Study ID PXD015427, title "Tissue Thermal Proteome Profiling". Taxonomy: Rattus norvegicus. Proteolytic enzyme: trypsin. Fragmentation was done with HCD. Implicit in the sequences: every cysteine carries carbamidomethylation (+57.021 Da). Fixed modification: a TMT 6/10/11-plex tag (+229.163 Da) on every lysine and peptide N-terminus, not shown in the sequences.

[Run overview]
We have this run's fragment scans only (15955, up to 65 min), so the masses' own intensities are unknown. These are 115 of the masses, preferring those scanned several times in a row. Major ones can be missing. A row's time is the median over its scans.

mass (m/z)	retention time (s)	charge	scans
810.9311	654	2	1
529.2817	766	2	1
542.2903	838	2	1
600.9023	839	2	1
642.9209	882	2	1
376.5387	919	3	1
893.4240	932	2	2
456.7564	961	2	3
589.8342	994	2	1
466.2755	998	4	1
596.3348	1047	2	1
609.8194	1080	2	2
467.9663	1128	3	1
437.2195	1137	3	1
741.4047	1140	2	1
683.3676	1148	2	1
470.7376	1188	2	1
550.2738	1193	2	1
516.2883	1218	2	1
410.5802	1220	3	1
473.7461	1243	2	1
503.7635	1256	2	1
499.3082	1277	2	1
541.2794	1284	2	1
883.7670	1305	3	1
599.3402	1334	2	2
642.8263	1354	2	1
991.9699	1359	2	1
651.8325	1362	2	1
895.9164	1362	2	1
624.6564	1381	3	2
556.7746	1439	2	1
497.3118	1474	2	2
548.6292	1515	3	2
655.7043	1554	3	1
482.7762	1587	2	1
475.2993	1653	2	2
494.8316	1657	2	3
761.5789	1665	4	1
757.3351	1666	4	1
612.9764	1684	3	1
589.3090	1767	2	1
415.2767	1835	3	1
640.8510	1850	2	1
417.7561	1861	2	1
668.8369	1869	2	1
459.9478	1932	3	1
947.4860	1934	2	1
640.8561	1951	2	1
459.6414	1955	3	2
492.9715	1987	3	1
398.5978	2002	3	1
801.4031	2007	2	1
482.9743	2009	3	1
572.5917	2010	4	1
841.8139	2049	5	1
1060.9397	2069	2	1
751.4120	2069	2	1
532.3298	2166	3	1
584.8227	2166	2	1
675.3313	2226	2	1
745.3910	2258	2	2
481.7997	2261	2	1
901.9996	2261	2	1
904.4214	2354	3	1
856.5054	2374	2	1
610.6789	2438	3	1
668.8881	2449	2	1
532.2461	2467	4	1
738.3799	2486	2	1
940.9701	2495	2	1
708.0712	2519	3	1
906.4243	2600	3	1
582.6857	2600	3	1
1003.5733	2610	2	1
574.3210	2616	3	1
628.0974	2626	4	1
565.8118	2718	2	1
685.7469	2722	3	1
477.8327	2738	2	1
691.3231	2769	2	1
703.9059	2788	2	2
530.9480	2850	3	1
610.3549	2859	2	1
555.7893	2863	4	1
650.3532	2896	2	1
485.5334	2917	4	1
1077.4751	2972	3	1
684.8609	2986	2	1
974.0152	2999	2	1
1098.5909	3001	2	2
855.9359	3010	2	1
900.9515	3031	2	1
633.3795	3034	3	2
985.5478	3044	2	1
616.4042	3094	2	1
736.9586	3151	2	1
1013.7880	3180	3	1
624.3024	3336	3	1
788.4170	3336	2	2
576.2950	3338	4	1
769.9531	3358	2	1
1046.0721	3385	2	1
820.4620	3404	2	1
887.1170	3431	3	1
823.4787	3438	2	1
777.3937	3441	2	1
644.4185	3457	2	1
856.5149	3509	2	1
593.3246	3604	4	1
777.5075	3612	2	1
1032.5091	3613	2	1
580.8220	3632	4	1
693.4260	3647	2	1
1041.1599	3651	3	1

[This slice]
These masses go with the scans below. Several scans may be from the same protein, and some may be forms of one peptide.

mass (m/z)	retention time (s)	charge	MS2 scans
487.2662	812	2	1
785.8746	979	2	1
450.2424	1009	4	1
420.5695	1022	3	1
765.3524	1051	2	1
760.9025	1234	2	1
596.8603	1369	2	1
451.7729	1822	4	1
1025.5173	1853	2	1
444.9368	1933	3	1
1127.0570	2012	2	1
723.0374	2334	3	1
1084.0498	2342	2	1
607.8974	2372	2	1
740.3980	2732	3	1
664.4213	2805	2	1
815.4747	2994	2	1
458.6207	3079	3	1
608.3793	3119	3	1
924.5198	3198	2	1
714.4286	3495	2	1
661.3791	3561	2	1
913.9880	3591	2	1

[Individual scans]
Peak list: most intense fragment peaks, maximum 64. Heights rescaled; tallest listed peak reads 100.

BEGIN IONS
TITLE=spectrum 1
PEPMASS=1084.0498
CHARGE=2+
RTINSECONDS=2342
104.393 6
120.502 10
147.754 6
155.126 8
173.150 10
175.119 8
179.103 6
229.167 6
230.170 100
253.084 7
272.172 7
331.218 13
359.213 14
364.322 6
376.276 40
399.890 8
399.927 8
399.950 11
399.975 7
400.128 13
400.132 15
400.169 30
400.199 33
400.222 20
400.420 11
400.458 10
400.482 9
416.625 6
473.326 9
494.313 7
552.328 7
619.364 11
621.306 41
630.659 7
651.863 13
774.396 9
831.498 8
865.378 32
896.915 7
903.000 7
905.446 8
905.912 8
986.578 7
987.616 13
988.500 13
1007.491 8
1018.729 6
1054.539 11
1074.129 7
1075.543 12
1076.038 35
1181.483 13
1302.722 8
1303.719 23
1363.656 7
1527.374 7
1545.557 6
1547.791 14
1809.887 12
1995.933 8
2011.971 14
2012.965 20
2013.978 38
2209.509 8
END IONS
Candidates, best first:
#1 EFDEDAEDRLVNEK | 99%
From: a variant or close relative of Septin-9 (Septin9, Q9QZR6)
Explained peaks: 230.170 is whole tag, 331.218 is a1, 359.213 is b1, 376.276 is y1, 619.364 is y3, 621.306 is b3, 651.863 is y9++, 865.378 is b5, 987.616 is y6, 1075.543 is prec-NH3++, 1302.722 is y9

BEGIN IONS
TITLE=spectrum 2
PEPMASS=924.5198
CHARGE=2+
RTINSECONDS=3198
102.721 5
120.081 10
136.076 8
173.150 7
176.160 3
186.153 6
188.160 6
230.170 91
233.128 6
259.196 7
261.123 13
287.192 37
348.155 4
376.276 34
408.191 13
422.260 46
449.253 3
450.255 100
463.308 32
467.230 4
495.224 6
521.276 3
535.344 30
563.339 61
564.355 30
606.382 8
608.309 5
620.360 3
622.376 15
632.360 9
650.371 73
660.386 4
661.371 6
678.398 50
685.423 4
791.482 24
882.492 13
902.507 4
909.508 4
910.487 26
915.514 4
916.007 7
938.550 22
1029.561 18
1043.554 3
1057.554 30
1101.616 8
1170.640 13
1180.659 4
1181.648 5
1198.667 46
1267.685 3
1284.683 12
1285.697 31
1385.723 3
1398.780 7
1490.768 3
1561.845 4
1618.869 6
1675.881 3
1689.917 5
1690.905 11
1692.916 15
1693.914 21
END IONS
Candidates, best first:
#1 GYISPYFINTSK | 99%
From: 60 kDa heat shock protein, mitochondrial (Hspd1, P63039)
Explained peaks: 120.081 is immonium F, 136.076 is immonium Y, 230.170 is whole tag, 233.128 is internal-PY-CO, 259.196 is a1, 261.123 is internal-PY, 287.192 is b1, 348.155 is internal-SPY, 376.276 is y1, 408.191 is internal-PYF, 422.260 is a2, 450.255 is b2, 463.308 is y2, 495.224 is internal-SPYF, 521.276 is internal-PYFI, 535.344 is a3, 563.339 is b3, 564.355 is y3, 622.376 is a4, 632.360 is b4-H2O, 650.371 is b4, 660.386 is y4-H2O, 661.371 is y4-NH3, 678.398 is y4, 791.482 is y5, 882.492 is a6, 910.487 is b6, 915.514 is prec-H2O++, 916.007 is prec-NH3++, 938.550 is y6, 1029.561 is a7, 1057.554 is b7, 1101.616 is y7, 1170.640 is b8, 1180.659 is y8-H2O, 1181.648 is y8-NH3, 1198.667 is y8, 1267.685 is y9-H2O, 1284.683 is b9, 1285.697 is y9, 1385.723 is b10, 1398.780 is y10, 1561.845 is y11

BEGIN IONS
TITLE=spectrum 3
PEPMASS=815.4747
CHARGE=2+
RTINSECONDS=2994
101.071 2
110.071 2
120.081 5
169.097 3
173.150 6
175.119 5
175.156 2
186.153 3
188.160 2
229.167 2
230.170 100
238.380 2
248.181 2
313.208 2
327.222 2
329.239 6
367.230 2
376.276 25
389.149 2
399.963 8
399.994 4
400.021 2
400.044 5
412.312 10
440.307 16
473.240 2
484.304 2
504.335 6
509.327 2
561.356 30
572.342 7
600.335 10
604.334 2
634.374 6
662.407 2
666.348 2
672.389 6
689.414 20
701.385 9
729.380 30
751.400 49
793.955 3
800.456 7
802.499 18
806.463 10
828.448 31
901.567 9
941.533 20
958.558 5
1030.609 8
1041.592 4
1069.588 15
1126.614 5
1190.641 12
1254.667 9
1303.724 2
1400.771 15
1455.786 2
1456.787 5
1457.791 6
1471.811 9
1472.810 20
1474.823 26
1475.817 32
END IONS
Candidates, best first:
#1 PLCEVLQGQK | 99%
From: Complement factor properdin (Cfp, A0ABZ3NNK5)
Explained peaks: 101.071 is immonium Q, 230.170 is whole tag, 327.222 is b1, 376.276 is y1, 389.149 is internal-CEV, 412.312 is a2, 440.307 is b2, 504.335 is y2, 561.356 is y3, 572.342 is a3, 600.335 is b3, 672.389 is y4-NH3, 689.414 is y4, 701.385 is a4, 729.380 is b4, 800.456 is a5, 802.499 is y5, 806.463 is prec-H2O++, 828.448 is b5, 901.567 is y6, 941.533 is b6, 1030.609 is y7, 1041.592 is a7, 1069.588 is b7, 1126.614 is b8, 1190.641 is y8, 1254.667 is b9, 1303.724 is y9

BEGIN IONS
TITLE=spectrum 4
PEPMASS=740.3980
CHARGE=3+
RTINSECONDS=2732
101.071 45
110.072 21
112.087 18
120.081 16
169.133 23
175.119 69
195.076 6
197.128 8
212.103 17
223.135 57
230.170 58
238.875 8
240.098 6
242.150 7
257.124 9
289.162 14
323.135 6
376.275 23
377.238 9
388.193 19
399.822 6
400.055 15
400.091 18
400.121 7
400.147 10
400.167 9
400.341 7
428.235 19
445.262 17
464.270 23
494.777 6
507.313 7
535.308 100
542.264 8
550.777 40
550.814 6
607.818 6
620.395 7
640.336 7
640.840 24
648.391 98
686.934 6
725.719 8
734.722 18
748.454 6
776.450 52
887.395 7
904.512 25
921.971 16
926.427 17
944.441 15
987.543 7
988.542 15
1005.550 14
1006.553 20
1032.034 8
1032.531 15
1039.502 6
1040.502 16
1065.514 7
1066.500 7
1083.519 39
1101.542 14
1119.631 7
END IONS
Candidates, best first:
#1 FSALQQTLPVENTDNRR at M+1 | 99%
From: Eukaryotic translation initiation factor 4 gamma 1 (Eif4g1, D3ZU13)
Explained peaks: 101.071 is immonium Q, 112.087 is immonium R-NH3, 120.081 is immonium F, 169.133 is internal-PV-CO, 175.119 is y1, 197.128 is internal-PV, 223.135 is y3++, 230.170 is whole tag, 242.150 is internal-LQ, 257.124 is internal-QQ, 377.238 is b1, 388.193 is y6++, 428.235 is y3-NH3, 445.262 is y3, 464.270 is b2, 507.313 is a3, 535.308 is b3, 542.264 is y9-NH3++, 550.777 is y9++, 620.395 is a4, 648.391 is b4, 748.454 is a5, 776.450 is b5, 887.395 is y7-NH3, 904.512 is b6, 987.543 is b7-H2O, 988.542 is b7-H2O iso1, 1005.550 is b7, 1006.553 is b7 iso1, 1083.519 is y9-NH3

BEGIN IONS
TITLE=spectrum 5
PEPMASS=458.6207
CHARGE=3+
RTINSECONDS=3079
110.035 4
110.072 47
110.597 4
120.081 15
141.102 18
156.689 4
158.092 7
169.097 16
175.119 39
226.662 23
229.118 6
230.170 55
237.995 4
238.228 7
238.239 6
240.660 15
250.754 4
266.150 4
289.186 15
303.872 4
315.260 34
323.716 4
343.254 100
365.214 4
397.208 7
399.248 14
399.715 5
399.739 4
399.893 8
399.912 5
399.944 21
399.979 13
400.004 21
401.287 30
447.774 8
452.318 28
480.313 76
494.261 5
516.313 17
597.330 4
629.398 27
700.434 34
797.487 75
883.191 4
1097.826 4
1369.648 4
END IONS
Candidates, best first:
#1 LHPPAIDLLR | 99%
From: Cytochrome P450 4F5 (Cyp4f5, P51870)
Explained peaks: 110.072 is immonium H, 141.102 is internal-PA-CO, 158.092 is y1-NH3, 169.097 is internal-PA, 175.119 is y1, 229.118 is internal-ID, 230.170 is whole tag, 240.660 is b2++, 266.150 is internal-PPA, 289.186 is b3++, 315.260 is a1, 343.254 is b1, 397.208 is internal-PAID, 399.248 is y7++, 401.287 is y3, 447.774 is y8++, 452.318 is a2, 480.313 is b2, 494.261 is internal-PPAID, 516.313 is y4, 629.398 is y5, 700.434 is y6, 797.487 is y7

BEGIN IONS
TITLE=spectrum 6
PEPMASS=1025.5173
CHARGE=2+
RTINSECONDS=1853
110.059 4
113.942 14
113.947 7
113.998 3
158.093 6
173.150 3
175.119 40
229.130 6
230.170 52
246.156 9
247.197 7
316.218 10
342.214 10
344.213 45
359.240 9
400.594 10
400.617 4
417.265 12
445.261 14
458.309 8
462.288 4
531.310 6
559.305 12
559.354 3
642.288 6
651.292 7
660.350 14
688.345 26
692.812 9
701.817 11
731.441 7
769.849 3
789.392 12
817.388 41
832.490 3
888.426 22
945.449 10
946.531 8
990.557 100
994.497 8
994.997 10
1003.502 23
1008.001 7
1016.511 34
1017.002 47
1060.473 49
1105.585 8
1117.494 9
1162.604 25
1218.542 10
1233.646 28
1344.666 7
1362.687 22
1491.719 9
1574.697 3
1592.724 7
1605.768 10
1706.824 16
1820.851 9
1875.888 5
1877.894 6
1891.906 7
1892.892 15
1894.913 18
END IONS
Candidates, best first:
#1 NTNEEAGDGTTTATVLAR | 99%
From: 60 kDa heat shock protein, mitochondrial (Hspd1, P63039)
Explained peaks: 158.093 is y1-NH3, 175.119 is y1, 229.130 is y2-NH3, 230.170 is whole tag, 246.156 is y2, 316.218 is a1, 342.214 is y3-NH3, 344.213 is b1, 359.240 is y3, 417.265 is a2, 445.261 is b2, 458.309 is y4, 531.310 is a3, 559.305 is b3, 559.354 is y5, 660.350 is a4, 688.345 is b4, 731.441 is y7, 789.392 is a5, 817.388 is b5, 832.490 is y8, 888.426 is b6, 945.449 is b7, 990.557 is y10, 1016.511 is prec-H2O++, 1017.002 is prec-NH3++, 1060.473 is b8, 1105.585 is y11, 1117.494 is b9, 1162.604 is y12, 1218.542 is b10, 1233.646 is y13, 1344.666 is y14-H2O, 1362.687 is y14, 1491.719 is y15, 1592.724 is b14, 1605.768 is y16, 1706.824 is y17

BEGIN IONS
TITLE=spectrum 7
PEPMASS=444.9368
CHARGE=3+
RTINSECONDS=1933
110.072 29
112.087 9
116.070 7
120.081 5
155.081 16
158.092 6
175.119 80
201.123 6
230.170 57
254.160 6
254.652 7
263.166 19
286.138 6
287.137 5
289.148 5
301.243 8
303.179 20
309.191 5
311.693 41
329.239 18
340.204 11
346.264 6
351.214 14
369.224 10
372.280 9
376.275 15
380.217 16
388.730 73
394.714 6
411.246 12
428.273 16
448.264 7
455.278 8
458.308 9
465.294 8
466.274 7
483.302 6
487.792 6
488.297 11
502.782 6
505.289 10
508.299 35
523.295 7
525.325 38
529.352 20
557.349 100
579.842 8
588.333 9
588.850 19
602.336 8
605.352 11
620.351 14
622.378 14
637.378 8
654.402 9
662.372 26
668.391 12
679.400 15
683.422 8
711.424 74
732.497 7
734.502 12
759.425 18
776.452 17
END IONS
Candidates, best first:
#1 VDIPGPPPRR | 99%
From: Kelch domain containing 4 (Klhdc4, D3ZU48)
Explained peaks: 112.087 is immonium R-NH3, 155.081 is internal-PG, 158.092 is y1-NH3, 175.119 is y1, 230.170 is whole tag, 254.160 is internal-PR, 254.652 is y4-NH3++, 263.166 is y4++, 301.243 is a1, 303.179 is y5-NH3++, 311.693 is y5++, 329.239 is b1, 340.204 is y6++, 351.214 is internal-PPR, 380.217 is y7-NH3++, 388.730 is y7++, 411.246 is y3-NH3, 428.273 is y3, 448.264 is internal-PPPR, 502.782 is y9++, 508.299 is y4-NH3, 525.325 is y4, 529.352 is a3, 557.349 is b3, 579.842 is b9++, 602.336 is internal-PGPPPR, 605.352 is y5-NH3, 622.378 is y5, 654.402 is b4, 662.372 is y6-NH3, 679.400 is y6, 711.424 is b5, 759.425 is y7-NH3, 776.452 is y7

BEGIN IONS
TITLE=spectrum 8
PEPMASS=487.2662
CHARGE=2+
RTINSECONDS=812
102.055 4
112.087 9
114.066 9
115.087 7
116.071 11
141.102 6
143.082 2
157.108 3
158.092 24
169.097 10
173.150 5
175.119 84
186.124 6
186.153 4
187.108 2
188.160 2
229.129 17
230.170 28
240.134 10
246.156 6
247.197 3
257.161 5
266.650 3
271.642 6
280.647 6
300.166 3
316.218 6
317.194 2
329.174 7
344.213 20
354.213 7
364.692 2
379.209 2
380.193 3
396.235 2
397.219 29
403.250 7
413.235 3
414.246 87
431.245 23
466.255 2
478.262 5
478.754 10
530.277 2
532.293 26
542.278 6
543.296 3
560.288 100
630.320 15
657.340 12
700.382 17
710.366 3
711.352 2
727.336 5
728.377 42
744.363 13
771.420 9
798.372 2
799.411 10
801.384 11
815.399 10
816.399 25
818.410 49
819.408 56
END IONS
Candidates, best first:
#1 NSEPAAR | 99%
From: Septin-9 (Septin9, Q9QZR6)
Explained peaks: 102.055 is immonium E, 112.087 is immonium R-NH3, 115.087 is internal-AA-CO, 141.102 is internal-PA-CO, 143.082 is internal-AA, 157.108 is y1-H2O, 158.092 is y1-NH3, 169.097 is internal-PA, 175.119 is y1, 229.129 is y2-NH3, 230.170 is whole tag, 240.134 is internal-PAA, 246.156 is y2, 300.166 is y3-NH3, 316.218 is a1, 317.194 is y3, 344.213 is b1, 396.235 is y4-H2O, 397.219 is y4-NH3, 403.250 is a2, 413.235 is b2-H2O, 414.246 is y4, 431.245 is b2, 478.262 is prec-H2O++, 478.754 is prec-NH3++, 532.293 is a3, 542.278 is b3-H2O, 560.288 is b3, 630.320 is y6, 657.340 is b4, 700.382 is a5, 710.366 is b5-H2O, 711.352 is b5-NH3, 728.377 is b5, 771.420 is a6, 799.411 is b6

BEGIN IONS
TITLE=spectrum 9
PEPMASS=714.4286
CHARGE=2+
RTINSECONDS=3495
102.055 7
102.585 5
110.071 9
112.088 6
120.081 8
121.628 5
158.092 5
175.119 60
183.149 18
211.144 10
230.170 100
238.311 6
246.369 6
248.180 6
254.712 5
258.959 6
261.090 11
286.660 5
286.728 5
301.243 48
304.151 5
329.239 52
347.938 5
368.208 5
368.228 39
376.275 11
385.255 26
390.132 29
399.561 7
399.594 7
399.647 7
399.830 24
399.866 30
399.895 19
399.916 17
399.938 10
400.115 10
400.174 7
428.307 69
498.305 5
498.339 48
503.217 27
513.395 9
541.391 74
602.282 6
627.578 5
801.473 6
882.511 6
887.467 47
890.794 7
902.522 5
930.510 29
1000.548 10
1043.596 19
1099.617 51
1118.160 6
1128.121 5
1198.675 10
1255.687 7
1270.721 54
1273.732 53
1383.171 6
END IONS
Candidates, best first:
#1 VVLPM[Dioxidation]ELPIR | 85%
From: Cytochrome c oxidase subunit 2 (Mt-co2, P00406)
Explained peaks: 102.055 is immonium E, 112.088 is immonium R-NH3, 158.092 is y1-NH3, 175.119 is y1, 183.149 is internal-LP-CO, 211.144 is internal-LP, 230.170 is whole tag, 261.090 is internal-PM[Dioxidation], 301.243 is a1, 329.239 is b1, 368.228 is y3-NH3, 385.255 is y3, 390.132 is internal-PM[Dioxidation]E, 428.307 is b2, 498.339 is y4, 503.217 is internal-LPM[Dioxidation]E, 513.395 is a3, 541.391 is b3, 801.473 is b5, 887.467 is y7, 902.522 is a6, 930.510 is b6, 1000.548 is y8, 1043.596 is b7, 1099.617 is y9

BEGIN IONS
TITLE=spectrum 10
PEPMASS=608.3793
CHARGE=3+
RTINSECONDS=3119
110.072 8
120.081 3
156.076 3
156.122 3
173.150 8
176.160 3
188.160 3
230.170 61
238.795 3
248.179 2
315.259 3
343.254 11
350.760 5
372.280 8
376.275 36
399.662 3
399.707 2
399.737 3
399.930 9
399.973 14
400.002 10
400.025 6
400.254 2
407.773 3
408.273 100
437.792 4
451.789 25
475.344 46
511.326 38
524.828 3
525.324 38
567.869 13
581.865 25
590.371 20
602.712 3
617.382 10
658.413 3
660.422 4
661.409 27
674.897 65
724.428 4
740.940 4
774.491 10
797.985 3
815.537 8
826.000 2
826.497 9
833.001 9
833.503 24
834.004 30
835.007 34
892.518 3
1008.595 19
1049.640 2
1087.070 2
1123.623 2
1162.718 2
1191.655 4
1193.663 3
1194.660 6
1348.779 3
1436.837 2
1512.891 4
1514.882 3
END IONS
Candidates, best first:
#1 LKDSFLADVK | 99%
From: Corticosteroid-binding globulin (Serpina6, P31211)
Explained peaks: 120.081 is immonium F, 230.170 is whole tag, 315.259 is a1, 343.254 is b1, 350.760 is b2++, 376.275 is y1, 408.273 is b3++, 451.789 is b4++, 475.344 is y2, 525.324 is b5++, 581.865 is b6++, 590.371 is y3, 617.382 is b7++, 661.409 is y4, 674.897 is b8++, 724.428 is b9++, 740.940 is y9++, 774.491 is y5, 815.537 is b3, 1008.595 is y7, 1049.640 is b5, 1123.623 is y8, 1162.718 is b6, 1348.779 is b8

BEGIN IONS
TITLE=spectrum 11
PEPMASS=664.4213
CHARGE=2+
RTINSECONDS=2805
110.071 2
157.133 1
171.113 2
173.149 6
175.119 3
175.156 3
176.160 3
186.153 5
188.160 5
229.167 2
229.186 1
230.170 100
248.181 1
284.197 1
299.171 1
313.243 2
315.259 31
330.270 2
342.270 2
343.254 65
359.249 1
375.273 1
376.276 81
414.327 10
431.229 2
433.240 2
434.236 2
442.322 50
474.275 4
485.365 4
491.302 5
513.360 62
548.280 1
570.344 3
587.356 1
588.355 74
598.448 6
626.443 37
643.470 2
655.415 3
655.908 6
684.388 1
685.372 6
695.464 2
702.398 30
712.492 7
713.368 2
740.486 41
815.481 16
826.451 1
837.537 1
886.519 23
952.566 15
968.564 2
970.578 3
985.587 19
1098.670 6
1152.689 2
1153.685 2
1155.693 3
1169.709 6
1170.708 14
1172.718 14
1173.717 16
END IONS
Candidates, best first:
#1 LVALNPDK | 99%
From: Corticosteroid-binding globulin (Serpina6, P31211)
Explained peaks: 171.113 is internal-VA, 230.170 is whole tag, 284.197 is internal-VAL, 299.171 is internal-ALN, 315.259 is a1, 343.254 is b1, 359.249 is y1-NH3, 376.276 is y1, 414.327 is a2, 442.322 is b2, 474.275 is y2-NH3, 485.365 is a3, 491.302 is y2, 513.360 is b3, 570.344 is y3-H2O, 588.355 is y3, 598.448 is a4, 626.443 is b4, 655.415 is prec-H2O++, 655.908 is prec-NH3++, 684.388 is y4-H2O, 685.372 is y4-NH3, 702.398 is y4, 712.492 is a5, 740.486 is b5, 815.481 is y5, 837.537 is b6, 886.519 is y6, 952.566 is b7, 968.564 is y7-NH3, 985.587 is y7

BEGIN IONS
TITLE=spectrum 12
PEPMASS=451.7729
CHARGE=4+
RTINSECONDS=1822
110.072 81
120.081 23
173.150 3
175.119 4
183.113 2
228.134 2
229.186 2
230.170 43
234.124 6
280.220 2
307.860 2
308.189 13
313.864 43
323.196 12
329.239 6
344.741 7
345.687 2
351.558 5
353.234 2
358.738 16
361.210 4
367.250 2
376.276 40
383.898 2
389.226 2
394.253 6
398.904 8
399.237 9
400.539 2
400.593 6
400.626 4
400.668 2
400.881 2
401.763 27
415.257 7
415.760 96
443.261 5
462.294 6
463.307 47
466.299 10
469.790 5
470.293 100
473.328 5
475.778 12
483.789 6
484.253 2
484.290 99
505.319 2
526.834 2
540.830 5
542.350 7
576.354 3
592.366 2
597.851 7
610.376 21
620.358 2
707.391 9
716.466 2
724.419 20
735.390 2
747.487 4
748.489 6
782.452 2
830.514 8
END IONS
Candidates, best first:
#1 KENHLNFSK | 99%
From: Intersectin 2 (Itsn2, A0A8I6A8K6)
Explained peaks: 110.072 is immonium H, 120.081 is immonium F, 228.134 is internal-LN, 230.170 is whole tag, 323.196 is b4+++, 358.738 is b2++, 376.276 is y1, 398.904 is b6+++, 399.237 is b6+++ iso1, 415.760 is b3++, 463.307 is y2, 475.778 is b4-NH3++, 484.290 is b4++, 540.830 is b5++, 592.366 is y3-H2O, 597.851 is b6++, 610.376 is y3, 707.391 is y4-NH3, 716.466 is b2, 724.419 is y4, 830.514 is b3

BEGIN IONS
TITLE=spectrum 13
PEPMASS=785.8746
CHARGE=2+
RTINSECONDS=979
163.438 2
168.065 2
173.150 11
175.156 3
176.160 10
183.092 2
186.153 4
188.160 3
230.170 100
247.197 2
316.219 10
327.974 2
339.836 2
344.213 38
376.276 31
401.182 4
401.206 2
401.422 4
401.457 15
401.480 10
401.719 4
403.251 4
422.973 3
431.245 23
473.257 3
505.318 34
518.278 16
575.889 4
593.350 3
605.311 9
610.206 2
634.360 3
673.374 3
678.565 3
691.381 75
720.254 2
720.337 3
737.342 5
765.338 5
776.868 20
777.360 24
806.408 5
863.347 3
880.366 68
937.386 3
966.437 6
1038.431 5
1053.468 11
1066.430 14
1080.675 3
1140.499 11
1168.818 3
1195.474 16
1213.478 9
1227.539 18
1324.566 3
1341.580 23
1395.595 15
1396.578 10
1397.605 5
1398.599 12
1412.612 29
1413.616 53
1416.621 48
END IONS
Candidates, best first:
#1 NSSSCN[Deamidated]GEEK | 99%
From: Transcriptional regulator ATRX (Atrx, A0A8I6GFB1)
Explained peaks: 230.170 is whole tag, 316.219 is a1, 344.213 is b1, 376.276 is y1, 403.251 is a2, 431.245 is b2, 505.318 is y2, 518.278 is b3, 605.311 is b4, 634.360 is y3, 673.374 is y4-H2O, 691.381 is y4, 737.342 is a5, 765.338 is b5, 776.868 is prec-H2O++, 777.360 is prec-NH3++, 806.408 is y5, 863.347 is b6-NH3, 880.366 is b6, 937.386 is b7, 966.437 is y6, 1038.431 is a8, 1053.468 is y7, 1066.430 is b8, 1140.499 is y8, 1195.474 is b9, 1227.539 is y9

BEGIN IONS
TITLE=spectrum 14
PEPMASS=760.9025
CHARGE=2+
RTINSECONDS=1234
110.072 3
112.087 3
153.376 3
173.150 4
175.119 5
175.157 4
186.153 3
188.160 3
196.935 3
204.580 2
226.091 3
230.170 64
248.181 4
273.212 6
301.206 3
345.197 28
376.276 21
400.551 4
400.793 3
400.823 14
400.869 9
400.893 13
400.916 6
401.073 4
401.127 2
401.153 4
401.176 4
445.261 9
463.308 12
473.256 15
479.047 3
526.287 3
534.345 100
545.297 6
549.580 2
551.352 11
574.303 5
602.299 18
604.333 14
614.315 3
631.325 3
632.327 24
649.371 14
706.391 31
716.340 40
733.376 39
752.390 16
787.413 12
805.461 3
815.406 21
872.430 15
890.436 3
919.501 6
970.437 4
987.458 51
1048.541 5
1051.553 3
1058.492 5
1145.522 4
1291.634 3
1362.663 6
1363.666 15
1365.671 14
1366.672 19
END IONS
Candidates, best first:
#1 DQENVGN[Deamidated]ASK | 99%
From: Intersectin 2 (Itsn2, A0A8I6A8K6)
Explained peaks: 230.170 is whole tag, 345.197 is b1, 376.276 is y1, 445.261 is a2, 463.308 is y2, 473.256 is b2, 534.345 is y3, 574.303 is a3, 602.299 is b3, 649.371 is y4, 706.391 is y5, 716.340 is b4, 752.390 is prec-NH3++, 787.413 is a5, 805.461 is y6, 815.406 is b5, 872.430 is b6, 919.501 is y7, 970.437 is b7-NH3, 987.458 is b7, 1048.541 is y8, 1058.492 is b8, 1145.522 is b9

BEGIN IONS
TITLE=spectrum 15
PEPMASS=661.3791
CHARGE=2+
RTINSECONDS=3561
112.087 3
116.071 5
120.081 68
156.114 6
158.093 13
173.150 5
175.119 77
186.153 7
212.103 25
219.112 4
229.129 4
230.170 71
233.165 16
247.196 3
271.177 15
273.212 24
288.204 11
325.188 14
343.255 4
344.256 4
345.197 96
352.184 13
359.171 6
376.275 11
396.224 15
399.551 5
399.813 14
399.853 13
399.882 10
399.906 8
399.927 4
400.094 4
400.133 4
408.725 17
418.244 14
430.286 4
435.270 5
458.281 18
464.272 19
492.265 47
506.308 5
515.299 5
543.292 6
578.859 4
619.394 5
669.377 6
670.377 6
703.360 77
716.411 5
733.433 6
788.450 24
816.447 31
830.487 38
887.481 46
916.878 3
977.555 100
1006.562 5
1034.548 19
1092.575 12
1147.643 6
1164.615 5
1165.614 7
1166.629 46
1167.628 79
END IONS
Candidates, best first:
#1 DFPNLAFIR | 99%
From: Prolargin (Prelp, Q9EQP5)
Explained peaks: 112.087 is immonium R-NH3, 120.081 is immonium F, 158.093 is y1-NH3, 175.119 is y1, 212.103 is internal-PN, 219.112 is internal-AF, 230.170 is whole tag, 271.177 is y2-NH3, 288.204 is y2, 325.188 is internal-PNL, 345.197 is b1, 359.171 is internal-FPN, 396.224 is internal-PNLA, 418.244 is y3-NH3, 435.270 is y3, 464.272 is a2, 492.265 is b2, 506.308 is y4, 543.292 is internal-PNLAF, 619.394 is y5, 703.360 is b4, 716.411 is y6-NH3, 733.433 is y6, 788.450 is a5, 816.447 is b5, 830.487 is y7, 887.481 is b6, 977.555 is y8, 1006.562 is a7, 1034.548 is b7, 1147.643 is b8

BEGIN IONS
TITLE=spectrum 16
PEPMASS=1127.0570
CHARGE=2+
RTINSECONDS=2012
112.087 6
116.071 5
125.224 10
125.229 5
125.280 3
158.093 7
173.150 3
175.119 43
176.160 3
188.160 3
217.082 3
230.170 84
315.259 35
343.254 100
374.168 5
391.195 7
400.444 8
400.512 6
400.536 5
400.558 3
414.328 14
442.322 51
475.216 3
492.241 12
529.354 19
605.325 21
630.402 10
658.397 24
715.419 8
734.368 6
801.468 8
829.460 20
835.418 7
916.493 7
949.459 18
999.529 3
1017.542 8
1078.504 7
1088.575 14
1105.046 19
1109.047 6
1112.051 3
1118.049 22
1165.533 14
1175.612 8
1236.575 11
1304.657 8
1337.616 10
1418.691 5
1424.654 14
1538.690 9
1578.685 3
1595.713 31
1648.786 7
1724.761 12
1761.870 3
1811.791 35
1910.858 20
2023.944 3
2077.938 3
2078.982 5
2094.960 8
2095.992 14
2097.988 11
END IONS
Candidates, best first:
#1 LVSEGNSTASENTEITSER | 99%
From: Remodeling and spacing factor 1 (Rsf1, D3ZGQ8)
Explained peaks: 112.087 is immonium R-NH3, 158.093 is y1-NH3, 175.119 is y1, 217.082 is internal-SE, 230.170 is whole tag, 315.259 is a1, 343.254 is b1, 374.168 is y3-NH3, 391.195 is y3, 414.328 is a2, 442.322 is b2, 475.216 is y4-NH3, 492.241 is y4, 529.354 is b3, 605.325 is y5, 630.402 is a4, 658.397 is b4, 715.419 is b5, 734.368 is y6, 801.468 is a6, 829.460 is b6, 835.418 is y7, 916.493 is b7, 949.459 is y8, 999.529 is b8-H2O, 1017.542 is b8, 1078.504 is y9, 1088.575 is b9, 1118.049 is prec-H2O++, 1165.533 is y10, 1175.612 is b10, 1236.575 is y11, 1304.657 is b11, 1337.616 is y12, 1418.691 is b12, 1424.654 is y13, 1538.690 is y14, 1578.685 is y15-NH3, 1595.713 is y15, 1648.786 is b14, 1724.761 is y16, 1761.870 is b15, 1811.791 is y17, 1910.858 is y18, 2078.982 is b18

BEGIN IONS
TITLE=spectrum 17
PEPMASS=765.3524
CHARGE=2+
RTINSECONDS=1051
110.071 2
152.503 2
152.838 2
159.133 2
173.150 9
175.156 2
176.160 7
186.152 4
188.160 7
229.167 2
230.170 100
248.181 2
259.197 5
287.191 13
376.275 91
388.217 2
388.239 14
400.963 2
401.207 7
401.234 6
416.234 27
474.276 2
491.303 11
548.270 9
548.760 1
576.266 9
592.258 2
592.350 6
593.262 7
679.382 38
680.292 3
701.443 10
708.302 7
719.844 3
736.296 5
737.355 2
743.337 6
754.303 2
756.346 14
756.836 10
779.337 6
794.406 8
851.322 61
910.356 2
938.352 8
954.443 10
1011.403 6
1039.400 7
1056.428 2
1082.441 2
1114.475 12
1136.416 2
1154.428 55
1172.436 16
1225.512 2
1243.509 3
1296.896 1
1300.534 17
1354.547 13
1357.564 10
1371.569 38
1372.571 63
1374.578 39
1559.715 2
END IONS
Candidates, best first:
#1 GECCDSTDK | 99%
From: Transcriptional regulator ATRX (Atrx, A0A8I6GFB1)
Explained peaks: 230.170 is whole tag, 259.197 is a1, 287.191 is b1, 376.275 is y1, 388.239 is a2, 416.234 is b2, 474.276 is y2-NH3, 491.303 is y2, 548.270 is a3, 576.266 is b3, 592.350 is y3, 679.382 is y4, 708.302 is a4, 736.296 is b4, 756.346 is prec-H2O++, 756.836 is prec-NH3++, 794.406 is y5, 851.322 is b5, 910.356 is a6, 938.352 is b6, 954.443 is y6, 1011.403 is a7, 1039.400 is b7, 1114.475 is y7, 1136.416 is b8-H2O, 1154.428 is b8, 1225.512 is y8-H2O, 1243.509 is y8

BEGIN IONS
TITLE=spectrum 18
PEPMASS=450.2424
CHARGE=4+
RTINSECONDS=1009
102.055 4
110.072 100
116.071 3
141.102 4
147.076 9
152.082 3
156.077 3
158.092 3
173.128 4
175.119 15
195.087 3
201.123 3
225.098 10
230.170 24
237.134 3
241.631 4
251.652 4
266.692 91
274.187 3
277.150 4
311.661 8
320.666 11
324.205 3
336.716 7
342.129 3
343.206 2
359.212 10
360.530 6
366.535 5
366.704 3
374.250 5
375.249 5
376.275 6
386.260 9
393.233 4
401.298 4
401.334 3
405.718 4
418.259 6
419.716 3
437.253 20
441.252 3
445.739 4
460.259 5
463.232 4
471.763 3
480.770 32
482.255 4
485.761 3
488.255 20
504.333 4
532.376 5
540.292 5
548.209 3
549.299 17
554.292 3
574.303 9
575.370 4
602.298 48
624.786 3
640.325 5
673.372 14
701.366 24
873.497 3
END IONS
Candidates, best first:
#1 EENVHSPEDKR | 99%
From: Transcriptional regulator ATRX (Atrx, A0A8I6GFB1)
Explained peaks: 102.055 is immonium E, 110.072 is immonium H, 158.092 is y1-NH3, 175.119 is y1, 225.098 is internal-HS, 230.170 is whole tag, 237.134 is internal-VH, 266.692 is y2++, 324.205 is y3++, 342.129 is internal-PED, 359.212 is b1, 366.535 is y7+++, 419.716 is b5++, 437.253 is y5++, 445.739 is prec-H2O++++, 460.259 is a2, 463.232 is b6++, 471.763 is y6-H2O++, 480.770 is y6++, 488.255 is b2, 532.376 is y2, 540.292 is y7-H2O++, 549.299 is y7++, 574.303 is a3, 602.298 is b3, 624.786 is b9-H2O++, 673.372 is a4, 701.366 is b4, 873.497 is y5

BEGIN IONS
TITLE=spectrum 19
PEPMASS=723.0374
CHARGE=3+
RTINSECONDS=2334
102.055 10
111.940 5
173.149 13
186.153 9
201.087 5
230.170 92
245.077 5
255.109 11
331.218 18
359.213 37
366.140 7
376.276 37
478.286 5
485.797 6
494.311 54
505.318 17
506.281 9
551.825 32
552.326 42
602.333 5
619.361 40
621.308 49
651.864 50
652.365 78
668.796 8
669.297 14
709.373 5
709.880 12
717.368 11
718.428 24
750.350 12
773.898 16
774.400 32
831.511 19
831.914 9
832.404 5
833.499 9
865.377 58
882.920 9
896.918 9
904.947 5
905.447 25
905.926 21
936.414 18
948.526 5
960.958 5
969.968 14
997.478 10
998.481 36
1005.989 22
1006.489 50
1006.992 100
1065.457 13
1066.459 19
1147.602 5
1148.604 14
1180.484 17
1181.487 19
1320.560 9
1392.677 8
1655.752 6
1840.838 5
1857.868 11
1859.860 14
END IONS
The same neutral mass as scan 1, in a different charge state and at about the same time. Shared peaks include that scan's b1, b3, b5, y1, y3 and y9++.
Candidates, best first:
#1 EFDEDAEDRLVNEK | 99%
From: a variant or close relative of Septin-9 (Septin9, Q9QZR6)
Explained peaks: 102.055 is immonium E, 201.087 is internal-AE, 230.170 is whole tag, 245.077 is internal-DE, 331.218 is a1, 359.213 is b1, 376.276 is y1, 478.286 is a2, 485.797 is y6-NH3++, 494.311 is y6++, 505.318 is y2, 506.281 is b2, 551.825 is y7++, 552.326 is y7++ iso1, 602.333 is y3-NH3, 619.361 is y3, 621.308 is b3, 651.864 is y9++, 652.365 is y9++ iso1, 668.796 is b9++, 709.373 is y10++, 718.428 is y4, 750.350 is b4, 773.898 is y11++, 831.511 is y5, 865.377 is b5, 904.947 is y13++, 936.414 is b6, 1065.457 is b7, 1180.484 is b8, 1181.487 is b8 iso1

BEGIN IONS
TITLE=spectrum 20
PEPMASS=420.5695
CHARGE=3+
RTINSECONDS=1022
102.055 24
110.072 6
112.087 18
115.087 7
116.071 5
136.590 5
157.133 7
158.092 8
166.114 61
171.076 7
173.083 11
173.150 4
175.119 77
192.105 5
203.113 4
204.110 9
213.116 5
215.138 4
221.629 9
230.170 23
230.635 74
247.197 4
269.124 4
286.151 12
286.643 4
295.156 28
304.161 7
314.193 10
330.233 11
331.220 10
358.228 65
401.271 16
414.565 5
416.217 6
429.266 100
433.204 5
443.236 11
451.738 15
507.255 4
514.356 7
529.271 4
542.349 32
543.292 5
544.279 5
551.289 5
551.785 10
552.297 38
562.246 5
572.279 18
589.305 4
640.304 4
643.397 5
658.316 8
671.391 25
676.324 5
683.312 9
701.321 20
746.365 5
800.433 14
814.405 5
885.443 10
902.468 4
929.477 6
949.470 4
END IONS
Candidates, best first:
#1 QALEEERR | 99%
From: Pleckstrin homology-like domain family B member 1 (Phldb1, Q63312)
Explained peaks: 102.055 is immonium E, 112.087 is immonium R-NH3, 158.092 is y1-NH3, 166.114 is y2++, 175.119 is y1, 221.629 is y3-H2O++, 230.170 is whole tag, 230.635 is y3++, 286.151 is y4-H2O++, 286.643 is y4-NH3++, 295.156 is y4++, 314.193 is y2-NH3, 330.233 is a1, 331.220 is y2, 358.228 is b1, 401.271 is a2, 414.565 is prec-H2O+++, 416.217 is y6++, 429.266 is b2, 443.236 is y3-NH3, 451.738 is y7++, 514.356 is a3, 542.349 is b3, 543.292 is b7++, 572.279 is y4-NH3, 589.305 is y4, 643.397 is a4, 671.391 is b4, 701.321 is y5-NH3, 800.433 is b5, 814.405 is y6-NH3, 885.443 is y7-NH3, 902.468 is y7, 929.477 is b6

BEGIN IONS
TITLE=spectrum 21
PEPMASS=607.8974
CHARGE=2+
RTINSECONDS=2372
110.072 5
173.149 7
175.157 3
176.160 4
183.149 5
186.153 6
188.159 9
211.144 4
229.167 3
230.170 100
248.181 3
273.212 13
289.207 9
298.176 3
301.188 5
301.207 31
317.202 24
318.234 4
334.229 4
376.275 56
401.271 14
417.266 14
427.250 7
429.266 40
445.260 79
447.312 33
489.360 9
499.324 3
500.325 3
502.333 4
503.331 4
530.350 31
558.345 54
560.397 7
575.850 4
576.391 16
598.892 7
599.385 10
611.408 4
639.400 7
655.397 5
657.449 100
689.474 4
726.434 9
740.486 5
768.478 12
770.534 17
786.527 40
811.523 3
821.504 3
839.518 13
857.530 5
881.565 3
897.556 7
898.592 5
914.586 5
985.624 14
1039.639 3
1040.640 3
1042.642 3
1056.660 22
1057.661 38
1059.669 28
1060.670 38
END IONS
Candidates, best first:
#1 AQPLSIK | 90%
From: DENN domain containing 2A (Dennd2a, A0ABK0LYI0)
Explained peaks: 230.170 is whole tag, 273.212 is a1, 298.176 is internal-PLS, 301.207 is b1, 376.275 is y1, 401.271 is a2, 429.266 is b2, 489.360 is y2, 576.391 is y3, 598.892 is prec-H2O++, 599.385 is prec-NH3++, 611.408 is a4, 639.400 is b4, 689.474 is y4, 726.434 is b5, 786.527 is y5, 811.523 is a6, 821.504 is b6-H2O, 839.518 is b6, 897.556 is y6-NH3, 914.586 is y6
Further peaks fit a co-eluting peptide: SQLPIAK, charge 2, m/z 607.90; its peaks: 445.260 is b2, 447.312 is y2, 558.345 is b3, 560.397 is y3, 655.397 is b4, 657.449 is y4, 768.478 is b5, 770.534 is y5, 898.592 is y6

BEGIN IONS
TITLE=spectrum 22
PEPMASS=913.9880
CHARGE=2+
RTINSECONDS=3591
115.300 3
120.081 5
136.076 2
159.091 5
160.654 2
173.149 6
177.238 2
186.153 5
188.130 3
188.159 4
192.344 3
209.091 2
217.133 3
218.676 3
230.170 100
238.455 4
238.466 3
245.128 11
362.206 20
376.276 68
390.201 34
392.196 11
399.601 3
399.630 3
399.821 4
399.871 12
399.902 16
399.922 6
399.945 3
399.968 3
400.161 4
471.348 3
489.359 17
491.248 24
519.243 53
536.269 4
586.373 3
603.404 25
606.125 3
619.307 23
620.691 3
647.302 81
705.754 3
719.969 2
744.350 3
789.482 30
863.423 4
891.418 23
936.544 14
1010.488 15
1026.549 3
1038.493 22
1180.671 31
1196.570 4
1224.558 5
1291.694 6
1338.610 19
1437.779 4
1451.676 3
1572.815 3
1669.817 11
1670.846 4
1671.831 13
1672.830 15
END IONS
Candidates, best first:
#1 CEQPFFWNIK | 99%
From: WD repeat and FYVE domain-containing protein 1 (Wdfy1, A0A0G2K3L8)
Explained peaks: 120.081 is immonium F, 159.091 is immonium W, 217.133 is internal-PF-CO, 230.170 is whole tag, 245.128 is internal-PF, 362.206 is a1, 376.276 is y1, 390.201 is b1, 392.196 is internal-PFF, 471.348 is y2-H2O, 489.359 is y2, 491.248 is a2, 519.243 is b2, 586.373 is y3-NH3, 603.404 is y3, 619.307 is a3, 647.302 is b3, 744.350 is b4, 789.482 is y4, 863.423 is a5, 891.418 is b5, 936.544 is y5, 1038.493 is b6, 1180.671 is y7, 1196.570 is a7, 1224.558 is b7, 1291.694 is y8-NH3, 1338.610 is b8, 1437.779 is y9

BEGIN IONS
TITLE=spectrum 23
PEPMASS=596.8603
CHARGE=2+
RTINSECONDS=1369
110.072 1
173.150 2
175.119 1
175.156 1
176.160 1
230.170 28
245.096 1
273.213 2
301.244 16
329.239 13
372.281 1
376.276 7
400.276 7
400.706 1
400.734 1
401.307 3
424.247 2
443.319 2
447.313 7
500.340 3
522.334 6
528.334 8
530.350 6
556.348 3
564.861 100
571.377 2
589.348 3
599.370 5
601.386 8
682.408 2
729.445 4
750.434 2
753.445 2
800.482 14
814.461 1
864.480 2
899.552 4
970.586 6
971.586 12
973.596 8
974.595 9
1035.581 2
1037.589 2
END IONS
Candidates, best first:
#1 VAQAM[Oxidation]AK | 99%
From: Kelch domain containing 4 (Klhdc4, D3ZU48)
Explained peaks: 230.170 is whole tag, 301.244 is a1, 329.239 is b1, 372.281 is a2, 376.276 is y1, 400.276 is b2, 447.313 is y2, 500.340 is a3, 528.334 is b3, 530.350 is y3-CH4SO, 564.861 is prec-CH4SO++, 571.377 is a4, 599.370 is b4, 601.386 is y4-CH4SO, 682.408 is b5-CH4SO, 729.445 is y5-CH4SO, 753.445 is b6-CH4SO, 800.482 is y6-CH4SO, 864.480 is y6

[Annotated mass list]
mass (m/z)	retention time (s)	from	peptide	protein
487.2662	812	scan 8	NSEPAAR	Septin9
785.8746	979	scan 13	NSSSCN[Deamidated]GEEK	Atrx
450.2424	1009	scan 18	EENVHSPEDKR	Atrx
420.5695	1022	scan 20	QALEEERR	Phldb1
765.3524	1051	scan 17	GECCDSTDK	Atrx
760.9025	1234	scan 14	DQENVGN[Deamidated]ASK	Itsn2
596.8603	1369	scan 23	VAQAM[Oxidation]AK	Klhdc4
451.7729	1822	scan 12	KENHLNFSK	Itsn2
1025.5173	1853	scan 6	NTNEEAGDGTTTATVLAR	Hspd1
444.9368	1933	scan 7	VDIPGPPPRR	Klhdc4
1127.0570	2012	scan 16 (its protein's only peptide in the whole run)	LVSEGNSTASENTEITSER	Rsf1 (rests on one peptide)
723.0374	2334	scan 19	EFDEDAEDRLVNEK	a variant or close relative of Septin9
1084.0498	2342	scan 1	EFDEDAEDRLVNEK	a variant or close relative of Septin9
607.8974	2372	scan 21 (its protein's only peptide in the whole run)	AQPLSIK	Dennd2a (rests on one peptide)
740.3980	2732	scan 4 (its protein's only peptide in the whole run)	FSALQQTLPVENTDNRR at M+1	Eif4g1 (rests on one peptide)
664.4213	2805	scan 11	LVALNPDK	Serpina6
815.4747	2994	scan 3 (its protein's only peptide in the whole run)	PLCEVLQGQK	Cfp (rests on one peptide)
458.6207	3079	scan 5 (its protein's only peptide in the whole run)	LHPPAIDLLR	Cyp4f5 (rests on one peptide)
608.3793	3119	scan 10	LKDSFLADVK	Serpina6
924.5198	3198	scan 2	GYISPYFINTSK	Hspd1
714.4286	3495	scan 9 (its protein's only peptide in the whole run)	VVLPM[Dioxidation]ELPIR	Mt-co2 (rests on one peptide)
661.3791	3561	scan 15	DFPNLAFIR	Prelp
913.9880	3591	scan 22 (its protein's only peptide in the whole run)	CEQPFFWNIK	Wdfy1 (rests on one peptide)

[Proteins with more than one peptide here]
- Scans 1, 8 and 19: 2 peptides of Septin-9 (Septin9, Q9QZR6) or of its close relatives.
- Scans 2 and 6: 2 peptides of 60 kDa heat shock protein, mitochondrial (Hspd1, P63039). These scans cover residues 104-121 and 222-233 of its 573 residues.
- Scans 7 and 23: 2 peptides of Kelch domain containing 4 (Klhdc4, D3ZU48). These scans cover residues 199-208 and 657-663 of its 678 residues.
- Scans 10 and 11: 2 peptides of Corticosteroid-binding globulin (Serpina6, P31211). These scans cover residues 49-56 and 131-140 of its 396 residues.
- Scans 12 and 14: 2 peptides of Intersectin 2 (Itsn2, A0A8I6A8K6). These scans cover residues 932-940 and 1057-1066 of its 1716 residues.
- Scans 13, 17 and 18: 3 peptides of Transcriptional regulator ATRX (Atrx, A0A8I6GFB1). These scans cover residues 319-328, 914-924 and 1102-1110 of its 2471 residues.